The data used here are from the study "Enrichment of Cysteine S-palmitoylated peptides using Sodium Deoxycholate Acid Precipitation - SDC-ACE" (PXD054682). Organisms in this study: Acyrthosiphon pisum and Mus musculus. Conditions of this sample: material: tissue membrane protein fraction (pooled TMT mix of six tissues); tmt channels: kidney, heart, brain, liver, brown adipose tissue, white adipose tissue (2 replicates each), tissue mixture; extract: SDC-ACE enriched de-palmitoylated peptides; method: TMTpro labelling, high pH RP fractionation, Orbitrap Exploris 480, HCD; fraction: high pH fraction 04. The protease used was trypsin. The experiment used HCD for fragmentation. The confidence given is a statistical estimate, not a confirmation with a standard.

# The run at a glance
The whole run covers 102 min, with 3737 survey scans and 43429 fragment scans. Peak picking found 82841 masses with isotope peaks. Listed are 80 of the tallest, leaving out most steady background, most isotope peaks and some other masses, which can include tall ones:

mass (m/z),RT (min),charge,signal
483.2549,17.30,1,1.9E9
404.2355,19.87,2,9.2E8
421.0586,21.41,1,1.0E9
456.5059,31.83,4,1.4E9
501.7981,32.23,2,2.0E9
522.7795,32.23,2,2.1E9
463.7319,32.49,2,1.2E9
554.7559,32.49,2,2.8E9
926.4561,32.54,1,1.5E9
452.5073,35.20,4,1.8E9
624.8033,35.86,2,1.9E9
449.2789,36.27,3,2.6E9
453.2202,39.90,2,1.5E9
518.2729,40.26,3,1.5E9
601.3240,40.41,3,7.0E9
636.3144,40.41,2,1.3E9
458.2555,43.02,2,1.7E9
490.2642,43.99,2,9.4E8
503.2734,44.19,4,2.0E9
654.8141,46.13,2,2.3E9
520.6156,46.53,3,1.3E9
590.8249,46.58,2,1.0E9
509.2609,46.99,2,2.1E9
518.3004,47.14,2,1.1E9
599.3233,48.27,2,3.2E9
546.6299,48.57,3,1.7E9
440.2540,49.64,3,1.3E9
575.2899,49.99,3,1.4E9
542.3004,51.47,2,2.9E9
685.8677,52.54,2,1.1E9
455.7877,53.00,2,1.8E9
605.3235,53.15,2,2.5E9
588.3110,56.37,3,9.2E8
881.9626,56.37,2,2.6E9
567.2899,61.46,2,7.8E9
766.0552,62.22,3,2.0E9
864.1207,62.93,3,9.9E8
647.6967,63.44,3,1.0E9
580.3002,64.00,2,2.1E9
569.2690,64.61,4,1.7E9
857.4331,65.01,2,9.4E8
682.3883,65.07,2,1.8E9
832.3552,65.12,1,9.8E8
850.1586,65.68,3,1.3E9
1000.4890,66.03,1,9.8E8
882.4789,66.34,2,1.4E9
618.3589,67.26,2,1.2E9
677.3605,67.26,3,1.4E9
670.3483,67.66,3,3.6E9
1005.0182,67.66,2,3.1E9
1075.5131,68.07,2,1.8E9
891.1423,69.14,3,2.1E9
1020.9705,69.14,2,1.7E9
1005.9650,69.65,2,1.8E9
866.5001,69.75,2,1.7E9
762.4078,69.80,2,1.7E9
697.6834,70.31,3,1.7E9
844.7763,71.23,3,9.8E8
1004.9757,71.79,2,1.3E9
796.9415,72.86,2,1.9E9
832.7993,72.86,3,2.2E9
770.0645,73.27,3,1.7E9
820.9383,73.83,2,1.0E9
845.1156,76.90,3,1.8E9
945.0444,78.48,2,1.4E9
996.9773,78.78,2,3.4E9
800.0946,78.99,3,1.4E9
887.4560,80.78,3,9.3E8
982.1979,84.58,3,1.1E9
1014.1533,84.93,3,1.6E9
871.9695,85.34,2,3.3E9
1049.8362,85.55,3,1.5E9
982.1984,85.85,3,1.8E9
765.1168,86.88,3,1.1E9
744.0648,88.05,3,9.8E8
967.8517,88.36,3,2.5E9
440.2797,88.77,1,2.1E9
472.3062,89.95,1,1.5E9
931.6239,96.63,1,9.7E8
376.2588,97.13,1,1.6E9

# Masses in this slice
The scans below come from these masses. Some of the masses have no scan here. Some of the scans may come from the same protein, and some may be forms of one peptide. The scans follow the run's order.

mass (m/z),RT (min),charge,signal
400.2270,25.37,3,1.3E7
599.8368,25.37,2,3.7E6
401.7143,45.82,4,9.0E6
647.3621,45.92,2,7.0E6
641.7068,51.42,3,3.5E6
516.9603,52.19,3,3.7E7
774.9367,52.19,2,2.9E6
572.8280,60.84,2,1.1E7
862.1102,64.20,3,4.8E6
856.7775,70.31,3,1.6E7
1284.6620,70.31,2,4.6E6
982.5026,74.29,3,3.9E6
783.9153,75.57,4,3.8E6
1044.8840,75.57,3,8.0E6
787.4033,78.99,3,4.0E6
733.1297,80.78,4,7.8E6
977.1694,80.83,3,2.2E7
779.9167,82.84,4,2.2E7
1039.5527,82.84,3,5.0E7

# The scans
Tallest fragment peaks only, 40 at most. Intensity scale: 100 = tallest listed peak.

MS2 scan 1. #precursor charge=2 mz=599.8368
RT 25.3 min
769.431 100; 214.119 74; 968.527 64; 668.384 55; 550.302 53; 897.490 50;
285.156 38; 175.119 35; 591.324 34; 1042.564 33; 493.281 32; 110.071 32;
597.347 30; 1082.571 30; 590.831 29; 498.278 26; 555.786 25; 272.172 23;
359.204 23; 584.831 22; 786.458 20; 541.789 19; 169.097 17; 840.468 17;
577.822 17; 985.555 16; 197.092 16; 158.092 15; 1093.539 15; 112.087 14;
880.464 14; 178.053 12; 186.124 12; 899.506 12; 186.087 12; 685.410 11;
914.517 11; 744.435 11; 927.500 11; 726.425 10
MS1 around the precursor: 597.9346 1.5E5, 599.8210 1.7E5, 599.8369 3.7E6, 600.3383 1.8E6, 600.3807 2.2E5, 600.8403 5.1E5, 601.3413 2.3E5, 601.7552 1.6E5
Best candidate: VNAQTAVRSPR
Estimated confidence: firm, 99%
Fragment matches:
y7-NH3: 769.431
b2: 214.119
y9-NH3: 968.527
y6-NH3: 668.384
y10++: 550.302
y8-NH3: 897.490
b3: 285.156
y1: 175.119
prec-NH3++: 591.324
y9++: 493.281
y5-NH3: 597.347
y10-NH3: 1082.571
prec-H2O++: 590.831
y4-NH3: 498.278
y2: 272.172
y3: 359.204
y7: 786.458
y10-NH3++: 541.789
b8: 840.468
y9: 985.555
b2-NH3: 197.092
y1-NH3: 158.092
imm. R-NH3: 112.087
a2: 186.124
a9: 899.506
int. NA: 186.087
y6: 685.410
y8: 914.517
b9: 927.500

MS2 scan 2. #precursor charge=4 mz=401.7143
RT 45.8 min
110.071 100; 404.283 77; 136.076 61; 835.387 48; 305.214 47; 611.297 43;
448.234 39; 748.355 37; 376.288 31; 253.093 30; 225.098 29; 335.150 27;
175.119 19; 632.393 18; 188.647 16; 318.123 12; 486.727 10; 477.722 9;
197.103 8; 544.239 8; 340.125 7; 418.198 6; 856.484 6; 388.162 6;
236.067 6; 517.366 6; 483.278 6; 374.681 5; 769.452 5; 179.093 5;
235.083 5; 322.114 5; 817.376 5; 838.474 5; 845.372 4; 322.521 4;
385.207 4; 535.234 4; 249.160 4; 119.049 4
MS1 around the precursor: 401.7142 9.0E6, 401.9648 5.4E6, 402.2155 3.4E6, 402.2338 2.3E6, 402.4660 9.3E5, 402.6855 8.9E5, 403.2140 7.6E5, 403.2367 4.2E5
Best candidate: (+304.21)-VIDHSHYLC(+57.02)R
Estimated confidence: firm, 99%
Fragment matches:
imm. H: 110.071
b1: 404.283
imm. Y: 136.076
y6: 835.387
whole tag: 305.214
y4: 611.297
y3: 448.234
y5: 748.355
a1: 376.288
int. DH: 253.093
int. HS: 225.098
y2: 335.150
y1: 175.119
b3: 632.393
y2-NH3: 318.123
y7++: 486.727
y7-H2O++: 477.722
int. HS-CO: 197.103
y8++: 544.239
int. DHS: 340.125
y6++: 418.198
b5: 856.484
int. SHY: 388.162
b2: 517.366
y5++: 374.681
b4: 769.452
int. DHS-H2O: 322.114
y6-H2O: 817.376
b5-H2O: 838.474
y8-H2O++: 535.234

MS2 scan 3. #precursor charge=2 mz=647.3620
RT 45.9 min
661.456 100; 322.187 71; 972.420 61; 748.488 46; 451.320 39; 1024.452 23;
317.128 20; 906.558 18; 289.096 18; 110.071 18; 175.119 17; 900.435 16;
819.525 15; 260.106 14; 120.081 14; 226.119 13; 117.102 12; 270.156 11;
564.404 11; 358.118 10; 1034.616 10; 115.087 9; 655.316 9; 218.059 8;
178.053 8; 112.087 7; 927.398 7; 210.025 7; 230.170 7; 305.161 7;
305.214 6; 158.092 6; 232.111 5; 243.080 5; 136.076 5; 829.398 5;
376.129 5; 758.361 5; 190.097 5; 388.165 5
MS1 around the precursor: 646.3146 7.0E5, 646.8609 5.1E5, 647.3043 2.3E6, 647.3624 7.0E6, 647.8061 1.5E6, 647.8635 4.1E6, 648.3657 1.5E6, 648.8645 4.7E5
Best candidate: VC(+57.02)GASASPLK(+304.21)
Estimated confidence: firm, 99%
Fragment matches:
y3: 661.456
y4: 748.488
y1: 451.320
b3: 317.128
y6: 906.558
int. C(+57.02)GA: 289.096
y5: 819.525
b2: 260.106
y2: 564.404
y8: 1034.616
int. C(+57.02)G: 218.059
whole tag: 305.214
a2: 232.111
int. C(+57.02)GAS: 376.129
b4: 388.165

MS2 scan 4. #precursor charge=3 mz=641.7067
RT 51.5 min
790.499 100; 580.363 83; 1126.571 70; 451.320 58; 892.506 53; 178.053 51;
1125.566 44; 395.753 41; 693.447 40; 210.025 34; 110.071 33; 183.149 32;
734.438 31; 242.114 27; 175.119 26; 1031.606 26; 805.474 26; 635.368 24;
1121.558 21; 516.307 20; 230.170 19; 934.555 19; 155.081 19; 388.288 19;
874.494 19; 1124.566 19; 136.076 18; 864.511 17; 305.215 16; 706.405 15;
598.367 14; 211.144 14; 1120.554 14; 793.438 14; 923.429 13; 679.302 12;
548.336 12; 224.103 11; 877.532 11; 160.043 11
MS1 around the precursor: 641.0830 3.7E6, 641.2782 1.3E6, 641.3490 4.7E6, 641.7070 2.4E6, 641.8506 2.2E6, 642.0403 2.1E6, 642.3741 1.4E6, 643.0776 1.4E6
Best candidate: VSK(+304.21)DASPGSPLEK(+304.21)
Estimated confidence: firm, 99%
Fragment matches:
y4: 790.499
y2: 580.363
y1: 451.320
b6: 892.506
y4++: 395.753
y3: 693.447
int. PL-CO: 183.149
b4: 734.438
int. SPG: 242.114
y7: 1031.606
b5: 805.474
int. SK(+304.21)D: 635.368
y7++: 516.307
y6: 934.555
int. PG: 155.081
b6-H2O: 874.494
a6: 864.511
whole tag: 305.215
int. SK(+304.21)DA: 706.405
int. PL: 211.144
int. K(+304.21)D: 548.336
int. SPG-H2O: 224.103
y5: 877.532

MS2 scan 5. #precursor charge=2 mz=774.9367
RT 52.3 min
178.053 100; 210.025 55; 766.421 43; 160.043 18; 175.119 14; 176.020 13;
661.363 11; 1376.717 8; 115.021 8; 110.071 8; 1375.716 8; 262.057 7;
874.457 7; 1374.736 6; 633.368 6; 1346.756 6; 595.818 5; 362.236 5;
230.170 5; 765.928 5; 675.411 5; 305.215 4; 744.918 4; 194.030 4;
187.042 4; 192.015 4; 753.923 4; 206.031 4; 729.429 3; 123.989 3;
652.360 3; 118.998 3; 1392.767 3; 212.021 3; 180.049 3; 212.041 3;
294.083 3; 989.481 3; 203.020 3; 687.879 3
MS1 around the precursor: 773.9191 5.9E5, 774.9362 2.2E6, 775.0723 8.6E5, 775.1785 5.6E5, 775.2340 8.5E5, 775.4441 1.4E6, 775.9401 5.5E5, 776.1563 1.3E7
Best candidate: (+304.21)-VRDNIC(+57.02)GALAR
Estimated confidence: firm, 99%
Fragment matches:
prec-NH3++: 766.421
y1: 175.119
y8: 874.457
b8++: 595.818
prec-H2O++: 765.928
b3: 675.411
whole tag: 305.215
b9++: 652.360
y9: 989.481
b10++: 687.879

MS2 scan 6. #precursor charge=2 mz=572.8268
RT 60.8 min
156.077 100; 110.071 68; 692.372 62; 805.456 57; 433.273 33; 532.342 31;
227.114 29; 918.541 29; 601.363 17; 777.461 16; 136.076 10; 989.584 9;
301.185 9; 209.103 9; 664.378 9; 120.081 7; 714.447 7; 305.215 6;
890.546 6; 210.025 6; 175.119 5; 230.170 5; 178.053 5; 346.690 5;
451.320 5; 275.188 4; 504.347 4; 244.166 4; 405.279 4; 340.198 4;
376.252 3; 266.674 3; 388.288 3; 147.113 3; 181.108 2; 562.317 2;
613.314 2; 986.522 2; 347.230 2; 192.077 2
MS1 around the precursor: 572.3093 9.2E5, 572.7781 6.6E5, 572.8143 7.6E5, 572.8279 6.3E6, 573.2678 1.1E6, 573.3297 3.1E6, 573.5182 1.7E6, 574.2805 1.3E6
Best candidate: (+304.21)-QVC(+57.02)LLAH
Estimated confidence: firm, 99%
Fragment matches:
y1: 156.077
imm. H: 110.071
b3: 692.372
b4: 805.456
b1: 433.273
b2: 532.342
y2: 227.114
b5: 918.541
a4: 777.461
b6: 989.584
y2-H2O: 209.103
a3: 664.378
whole tag: 305.215
a5: 890.546
a2: 504.347
a1: 405.279
y3: 340.198
y5: 613.314

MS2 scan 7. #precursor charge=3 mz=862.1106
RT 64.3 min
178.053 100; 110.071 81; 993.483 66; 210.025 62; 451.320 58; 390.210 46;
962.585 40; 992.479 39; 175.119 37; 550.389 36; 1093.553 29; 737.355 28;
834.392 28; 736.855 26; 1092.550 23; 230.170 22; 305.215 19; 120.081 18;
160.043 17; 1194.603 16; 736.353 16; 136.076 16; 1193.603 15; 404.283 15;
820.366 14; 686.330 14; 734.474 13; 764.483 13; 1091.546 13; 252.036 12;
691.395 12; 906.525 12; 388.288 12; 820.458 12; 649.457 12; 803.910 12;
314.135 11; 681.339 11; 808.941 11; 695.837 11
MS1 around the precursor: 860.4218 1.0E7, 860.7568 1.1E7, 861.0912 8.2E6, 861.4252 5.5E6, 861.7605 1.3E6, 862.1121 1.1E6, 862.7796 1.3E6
Best candidate: ILAGC(+57.02)TTGAM(+15.99)AVTC(+57.02)AQPTDVVK(+304.21)
Estimated confidence: tentative, 60%
Fragment matches:
y1: 451.320
y6: 962.585
y2: 550.389
whole tag: 305.215
y4: 764.483
y3: 649.457

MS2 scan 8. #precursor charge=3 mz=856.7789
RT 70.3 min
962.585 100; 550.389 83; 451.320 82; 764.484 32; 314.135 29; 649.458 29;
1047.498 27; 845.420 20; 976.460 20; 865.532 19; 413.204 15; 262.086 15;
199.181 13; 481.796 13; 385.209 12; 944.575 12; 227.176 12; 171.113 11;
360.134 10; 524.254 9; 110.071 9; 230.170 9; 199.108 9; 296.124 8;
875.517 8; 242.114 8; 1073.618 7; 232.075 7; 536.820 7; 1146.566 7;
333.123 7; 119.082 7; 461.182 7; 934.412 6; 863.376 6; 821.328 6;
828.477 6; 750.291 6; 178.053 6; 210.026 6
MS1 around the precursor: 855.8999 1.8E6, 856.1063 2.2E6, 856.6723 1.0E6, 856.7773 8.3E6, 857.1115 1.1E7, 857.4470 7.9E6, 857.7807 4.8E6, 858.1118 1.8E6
Best candidate: ILAGC(+57.02)TTGAMAVTC(+57.02)AQPTDVVK(+304.21)
Estimated confidence: firm, 99%
Fragment matches:
y6: 962.585
y2: 550.389
y1: 451.320
y4: 764.484
int. PTD: 314.135
y3: 649.458
b11: 1047.498
b9: 845.420
b10: 976.460
y5: 865.532
int. PTDV: 413.204
int. C(+57.02)T: 262.086
a2: 199.181
y6++: 481.796
y6-H2O: 944.575
b2: 227.176
int. AV: 171.113
int. C(+57.02)AQ: 360.134
int. PT: 199.108
int. PTD-H2O: 296.124
y7-NH3: 1073.618
int. C(+57.02)A: 232.075
y7-H2O++: 536.820
b12: 1146.566
int. TC(+57.02)A: 333.123
int. TC(+57.02)AQ: 461.182

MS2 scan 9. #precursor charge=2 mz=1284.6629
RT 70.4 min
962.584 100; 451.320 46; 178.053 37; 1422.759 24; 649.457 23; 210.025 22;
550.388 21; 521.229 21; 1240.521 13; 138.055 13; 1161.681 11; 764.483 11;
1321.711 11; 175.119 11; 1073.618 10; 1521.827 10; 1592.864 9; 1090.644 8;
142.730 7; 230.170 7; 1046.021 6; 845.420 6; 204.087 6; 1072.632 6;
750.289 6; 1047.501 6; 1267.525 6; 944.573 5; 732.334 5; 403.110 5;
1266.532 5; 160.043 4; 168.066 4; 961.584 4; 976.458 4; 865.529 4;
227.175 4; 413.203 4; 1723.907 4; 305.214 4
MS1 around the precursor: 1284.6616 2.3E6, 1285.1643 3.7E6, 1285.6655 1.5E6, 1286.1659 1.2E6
The same neutral mass as scan 8, at another charge and at about the same time. Shared peaks include that scan's b10, b11, y1, y2, y3, y4, y5 and y6.
Best candidate: ILAGC(+57.02)TTGAMAVTC(+57.02)AQPTDVVK(+304.21)
Estimated confidence: firm, 99%
Fragment matches:
y6: 962.584
y1: 451.320
y10: 1422.759
y3: 649.457
y2: 550.388
y8: 1161.681
y4: 764.483
y9: 1321.711
y7-NH3: 1073.618
y11: 1521.827
y12: 1592.864
y7: 1090.644
b9: 845.420
y7-H2O: 1072.632
b11: 1047.501
y6-H2O: 944.573
b10: 976.458
y5: 865.529
b2: 227.175
int. PTDV: 413.203
y13: 1723.907
whole tag: 305.214

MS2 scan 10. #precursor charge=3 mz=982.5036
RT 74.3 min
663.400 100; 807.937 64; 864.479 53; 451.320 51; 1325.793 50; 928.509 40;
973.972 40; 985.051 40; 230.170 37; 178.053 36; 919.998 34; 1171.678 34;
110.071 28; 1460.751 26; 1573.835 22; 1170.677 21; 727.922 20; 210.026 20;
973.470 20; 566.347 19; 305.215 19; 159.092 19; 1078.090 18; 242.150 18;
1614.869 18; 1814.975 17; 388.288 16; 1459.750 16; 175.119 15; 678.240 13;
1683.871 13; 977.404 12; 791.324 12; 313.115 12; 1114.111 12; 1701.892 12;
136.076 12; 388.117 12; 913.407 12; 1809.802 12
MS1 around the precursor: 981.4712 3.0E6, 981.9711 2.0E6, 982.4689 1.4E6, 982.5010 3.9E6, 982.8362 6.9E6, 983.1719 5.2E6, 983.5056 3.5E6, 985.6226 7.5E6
Best candidate: IGGSEEM(+15.99)AWLQIC(+57.02)EPTEK(+304.21)DK(+304.21)
Estimated confidence: good, 90%
Fragment matches:
y6++: 663.400
y8++: 807.937
y9++: 864.479
y1: 451.320
y6: 1325.793
y10++: 928.509
y11++: 985.051
y10-NH3++: 919.998
y7++: 727.922
y2: 566.347
whole tag: 305.215
imm. W: 159.092
y12++: 1078.090
int. LQ: 242.150
y8: 1614.869
b9: 977.404
b8: 791.324
b9-CH4SO: 913.407

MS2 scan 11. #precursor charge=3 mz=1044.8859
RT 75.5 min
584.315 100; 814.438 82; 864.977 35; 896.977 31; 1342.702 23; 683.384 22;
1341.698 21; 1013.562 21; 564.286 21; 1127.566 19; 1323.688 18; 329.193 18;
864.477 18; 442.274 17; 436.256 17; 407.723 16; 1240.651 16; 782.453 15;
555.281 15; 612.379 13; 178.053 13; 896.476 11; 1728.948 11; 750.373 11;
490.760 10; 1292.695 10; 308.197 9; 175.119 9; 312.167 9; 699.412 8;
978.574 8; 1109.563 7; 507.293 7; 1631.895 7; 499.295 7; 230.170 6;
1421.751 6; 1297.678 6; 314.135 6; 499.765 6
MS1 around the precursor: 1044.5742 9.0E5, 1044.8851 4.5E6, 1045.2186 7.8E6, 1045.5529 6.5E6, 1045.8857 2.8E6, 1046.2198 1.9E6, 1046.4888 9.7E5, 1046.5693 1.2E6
Best candidate: (+304.21)-HGLSDPSEITPPIQAQDM(+15.99)IVVPSAPGR
Estimated confidence: firm, 98%
Fragment matches:
y6: 584.315
b5: 814.438
y17-CH4SO++ 13C: 864.977
b10 13C: 1342.702
y7: 683.384
b10: 1341.698
b8++: 564.286
b8: 1127.566
b22++: 1323.688
y3: 329.193
y17-CH4SO++: 864.477
b1: 442.274
int. PPIQ: 436.256
b5++: 407.723
b9: 1240.651
y8: 782.453
b8-H2O++: 555.281
b3: 612.379
y17++: 896.476
b7-H2O++: 490.760
y13-CH4SO: 1292.695
int. PPI: 308.197
y1: 175.119
y3-NH3: 312.167
b4: 699.412
y10-CH4SO: 978.574
b8-H2O: 1109.563
int. PPIQA: 507.293
b2: 499.295
int. PSE: 314.135
b7++: 499.765

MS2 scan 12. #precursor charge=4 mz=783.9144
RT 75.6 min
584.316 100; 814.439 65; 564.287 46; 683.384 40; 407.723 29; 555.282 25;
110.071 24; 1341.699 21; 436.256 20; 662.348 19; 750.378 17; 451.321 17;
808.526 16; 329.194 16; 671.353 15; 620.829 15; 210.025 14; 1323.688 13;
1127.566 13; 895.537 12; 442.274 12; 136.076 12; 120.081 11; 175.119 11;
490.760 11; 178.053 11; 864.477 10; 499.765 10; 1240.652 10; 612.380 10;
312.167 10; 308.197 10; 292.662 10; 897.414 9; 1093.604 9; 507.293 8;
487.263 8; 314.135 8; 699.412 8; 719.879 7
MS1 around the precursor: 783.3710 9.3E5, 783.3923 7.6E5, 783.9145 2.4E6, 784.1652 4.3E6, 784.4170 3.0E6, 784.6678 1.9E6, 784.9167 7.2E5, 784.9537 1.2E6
Same neutral mass as scan 11, at another charge and at about the same time. Recurring here: scan 11's b8++, b9, b10, b22++, y1, y3, y6 and y7.
Best candidate: (+304.21)-HGLSDPSEITPPIQAQDM(+15.99)IVVPSAPGR
Estimated confidence: firm, 99%
Fragment matches:
y6: 584.316
b5: 814.439
b8++: 564.287
y7: 683.384
b5++: 407.723
b8-H2O++: 555.282
imm. H: 110.071
b10: 1341.699
int. PPIQ: 436.256
b10-H2O++: 662.348
y3: 329.194
b10++: 671.353
b9++: 620.829
b22++: 1323.688
b8: 1127.566
y9: 895.537
b1: 442.274
y1: 175.119
b7-H2O++: 490.760
b7++: 499.765
b9: 1240.652
b3: 612.380
y3-NH3: 312.167
int. PPI: 308.197
y6++: 292.662
y11-CH4SO: 1093.604
int. PPIQA: 507.293
y5: 487.263
int. PSE: 314.135
b4: 699.412
b11++: 719.879

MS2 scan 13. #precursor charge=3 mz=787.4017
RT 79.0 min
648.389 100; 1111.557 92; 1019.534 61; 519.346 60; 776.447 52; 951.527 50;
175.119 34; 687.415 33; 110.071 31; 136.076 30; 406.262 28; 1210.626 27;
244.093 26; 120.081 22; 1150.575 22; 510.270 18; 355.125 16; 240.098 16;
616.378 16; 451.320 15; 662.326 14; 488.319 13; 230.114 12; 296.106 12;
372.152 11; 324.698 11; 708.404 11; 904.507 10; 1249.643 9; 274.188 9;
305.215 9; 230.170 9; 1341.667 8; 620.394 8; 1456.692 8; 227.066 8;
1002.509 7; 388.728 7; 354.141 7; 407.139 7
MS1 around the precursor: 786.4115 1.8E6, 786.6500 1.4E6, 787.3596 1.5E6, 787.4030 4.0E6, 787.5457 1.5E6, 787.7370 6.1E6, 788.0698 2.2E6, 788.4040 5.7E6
Best candidate: (+304.21)-TLEQQDMVC(+57.02)YTAQTLVR
Estimated confidence: firm, 99%
Fragment matches:
b3: 648.389
y9: 1111.557
b6: 1019.534
b2: 519.346
b4: 776.447
y8: 951.527
y1: 175.119
y6: 687.415
imm. Y: 136.076
b1: 406.262
y10: 1210.626
int. QD: 244.093
b7: 1150.575
y5: 616.378
y11-H2O++: 662.326
y4: 488.319
int. QT: 230.114
int. QQD: 372.152
b5: 904.507
b8: 1249.643
y2: 274.188
whole tag: 305.215
y11: 1341.667
a3: 620.394
y12: 1456.692
b6-NH3: 1002.509

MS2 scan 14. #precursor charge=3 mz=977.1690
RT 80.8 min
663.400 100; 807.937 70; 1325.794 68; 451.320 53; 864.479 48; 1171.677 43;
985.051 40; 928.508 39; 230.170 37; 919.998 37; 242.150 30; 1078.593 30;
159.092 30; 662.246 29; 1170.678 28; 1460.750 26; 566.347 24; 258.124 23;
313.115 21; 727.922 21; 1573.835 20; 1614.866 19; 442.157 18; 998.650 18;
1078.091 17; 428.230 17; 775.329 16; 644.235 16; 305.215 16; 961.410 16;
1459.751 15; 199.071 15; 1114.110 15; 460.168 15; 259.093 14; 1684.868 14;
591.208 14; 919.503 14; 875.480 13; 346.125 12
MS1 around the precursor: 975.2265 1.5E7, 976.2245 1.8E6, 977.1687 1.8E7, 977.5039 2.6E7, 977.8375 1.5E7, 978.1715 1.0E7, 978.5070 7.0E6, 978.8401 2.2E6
Against scan 10, the neutral mass is about 16.00 Da lighter. The peaks in common include scan 10's y6++, y7++, y8, y8++, y9++, y10++, y11++ and y12++. Shifted by that mass: that scan's b8 to 775.329, b9 to 961.410.
Best candidate: IGGSEEMAWLQIC(+57.02)EPTEK(+304.21)DK(+304.21)
Estimated confidence: firm, 99%
Fragment matches:
y6++: 663.400
y8++: 807.937
y6: 1325.794
y1: 451.320
y9++: 864.479
y11++: 985.051
y10++: 928.508
y10-NH3++: 919.998
int. LQ: 242.150
y12++ 13C: 1078.593
imm. W: 159.092
y2: 566.347
int. AW: 258.124
y7++: 727.922
y8: 1614.866
y3: 998.650
y12++: 1078.091
int. WLQ: 428.230
b8: 775.329
whole tag: 305.215
b9: 961.410
int. EE: 259.093
y10-H2O++: 919.503
int. PTEK(+304.21)D: 875.480
int. SEE: 346.125

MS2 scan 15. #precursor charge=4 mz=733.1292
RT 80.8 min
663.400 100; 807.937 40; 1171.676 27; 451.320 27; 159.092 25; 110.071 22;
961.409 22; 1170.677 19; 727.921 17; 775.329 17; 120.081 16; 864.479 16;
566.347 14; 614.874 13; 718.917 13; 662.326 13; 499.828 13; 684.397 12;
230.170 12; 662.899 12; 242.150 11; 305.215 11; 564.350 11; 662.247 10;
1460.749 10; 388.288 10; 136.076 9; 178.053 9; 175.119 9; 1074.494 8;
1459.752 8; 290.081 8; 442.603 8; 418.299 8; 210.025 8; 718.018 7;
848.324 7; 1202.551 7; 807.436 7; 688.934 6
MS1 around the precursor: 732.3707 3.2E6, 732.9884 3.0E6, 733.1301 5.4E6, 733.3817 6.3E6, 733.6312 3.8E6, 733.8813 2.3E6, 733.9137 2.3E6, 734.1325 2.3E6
The same neutral mass as scan 14, in a different charge state and at about the same time. The peaks in common include scan 14's b8, b9, y1, y2, y6++, y7++, y8++ and y9++.
Best candidate: IGGSEEMAWLQIC(+57.02)EPTEK(+304.21)DK(+304.21)
Estimated confidence: firm, 99%
Fragment matches:
y6++: 663.400
y8++: 807.937
y1: 451.320
imm. W: 159.092
b9: 961.409
y7++: 727.921
b8: 775.329
y9++: 864.479
y2: 566.347
y5++: 614.874
y7-H2O++: 718.917
y3++: 499.828
int. LQ: 242.150
whole tag: 305.215
y4++: 564.350
b10: 1074.494
int. C(+57.02)E: 290.081
y6+++: 442.603
b11: 1202.551

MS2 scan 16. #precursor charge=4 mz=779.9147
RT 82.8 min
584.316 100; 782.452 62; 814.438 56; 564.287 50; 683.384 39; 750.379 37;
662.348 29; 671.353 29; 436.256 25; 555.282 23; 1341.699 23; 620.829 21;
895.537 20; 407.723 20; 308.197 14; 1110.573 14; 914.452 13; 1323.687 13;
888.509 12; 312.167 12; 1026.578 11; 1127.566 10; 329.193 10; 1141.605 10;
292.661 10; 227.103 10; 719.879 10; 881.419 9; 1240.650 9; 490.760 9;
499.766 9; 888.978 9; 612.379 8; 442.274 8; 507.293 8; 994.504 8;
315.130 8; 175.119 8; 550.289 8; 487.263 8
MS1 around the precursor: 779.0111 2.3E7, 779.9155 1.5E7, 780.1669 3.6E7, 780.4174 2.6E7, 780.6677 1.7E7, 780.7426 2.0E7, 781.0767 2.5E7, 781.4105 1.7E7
Against scan 12, the neutral mass is about 16.00 Da lighter. Recurring here: scan 12's b11++, y1, y3, y5, y6, y6++, y7 and y9.
Best candidate: (+304.21)-HGLSDPSEITPPIQAQDMIVVPSAPGR
Estimated confidence: firm, 99%
Fragment matches:
y6: 584.316
y8: 782.452
b5: 814.438
b8++: 564.287
y7: 683.384
b10-H2O++: 662.348
b10++: 671.353
int. PPIQ: 436.256
b8-H2O++: 555.282
b10: 1341.699
b9++: 620.829
y9: 895.537
b5++: 407.723
int. PPI: 308.197
b10-H2O: 1323.687
y3-NH3: 312.167
y10: 1026.578
b8: 1127.566
y3: 329.193
y11: 1141.605
y6++: 292.661
b11++: 719.879
b9: 1240.650
b7-H2O++: 490.760
b7++: 499.766
b14++: 888.978
b3: 612.379
b1: 442.274
int. PPIQA: 507.293
int. AQD: 315.130
y1: 175.119
y5: 487.263

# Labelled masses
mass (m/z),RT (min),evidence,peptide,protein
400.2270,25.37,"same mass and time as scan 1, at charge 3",VNAQTAVRSPR,Myom2
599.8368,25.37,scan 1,VNAQTAVRSPR,Myom2
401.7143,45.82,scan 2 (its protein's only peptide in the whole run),(+304.21)-VIDHSHYLC(+57.02)R,Btbd9 (rests on one peptide)
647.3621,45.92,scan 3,VC(+57.02)GASASPLK(+304.21),Myom2
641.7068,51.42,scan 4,VSK(+304.21)DASPGSPLEK(+304.21),Hmgcs2
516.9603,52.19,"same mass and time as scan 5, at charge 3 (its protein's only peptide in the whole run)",(+304.21)-VRDNIC(+57.02)GALAR,Ipo4 (rests on one peptide)
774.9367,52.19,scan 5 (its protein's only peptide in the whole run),(+304.21)-VRDNIC(+57.02)GALAR,Ipo4 (rests on one peptide)
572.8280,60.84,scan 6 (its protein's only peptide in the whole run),(+304.21)-QVC(+57.02)LLAH,Tha1 (rests on one peptide)
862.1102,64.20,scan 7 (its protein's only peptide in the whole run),ILAGC(+57.02)TTGAM(+15.99)AVTC(+57.02)AQPTDVVK(+304.21) (uncertain),"Ucp3, if the peptide is right (rests on one peptide)"
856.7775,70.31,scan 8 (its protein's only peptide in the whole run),ILAGC(+57.02)TTGAMAVTC(+57.02)AQPTDVVK(+304.21),Ucp3 (rests on one peptide)
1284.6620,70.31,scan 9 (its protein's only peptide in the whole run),ILAGC(+57.02)TTGAMAVTC(+57.02)AQPTDVVK(+304.21),Ucp3 (rests on one peptide)
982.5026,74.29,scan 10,IGGSEEM(+15.99)AWLQIC(+57.02)EPTEK(+304.21)DK(+304.21),Myom2
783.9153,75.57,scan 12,(+304.21)-HGLSDPSEITPPIQAQDM(+15.99)IVVPSAPGR,Myom2
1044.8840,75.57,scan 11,(+304.21)-HGLSDPSEITPPIQAQDM(+15.99)IVVPSAPGR,Myom2
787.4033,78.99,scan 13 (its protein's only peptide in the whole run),(+304.21)-TLEQQDMVC(+57.02)YTAQTLVR,Ilf2 (rests on one peptide)
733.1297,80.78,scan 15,IGGSEEMAWLQIC(+57.02)EPTEK(+304.21)DK(+304.21),Myom2
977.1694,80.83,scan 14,IGGSEEMAWLQIC(+57.02)EPTEK(+304.21)DK(+304.21),Myom2
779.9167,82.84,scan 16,(+304.21)-HGLSDPSEITPPIQAQDMIVVPSAPGR,Myom2
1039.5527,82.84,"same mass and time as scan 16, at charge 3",(+304.21)-HGLSDPSEITPPIQAQDMIVVPSAPGR,Myom2

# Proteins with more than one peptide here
- Scans 1, 3, 10, 11, 12, 14, 15 and 16: 4 peptides of Myomesin 2 (Myom2, Q14BI5). These scans cover residues 559-569, 591-617, 1230-1239 and 1279-1298 of its 1463 residues.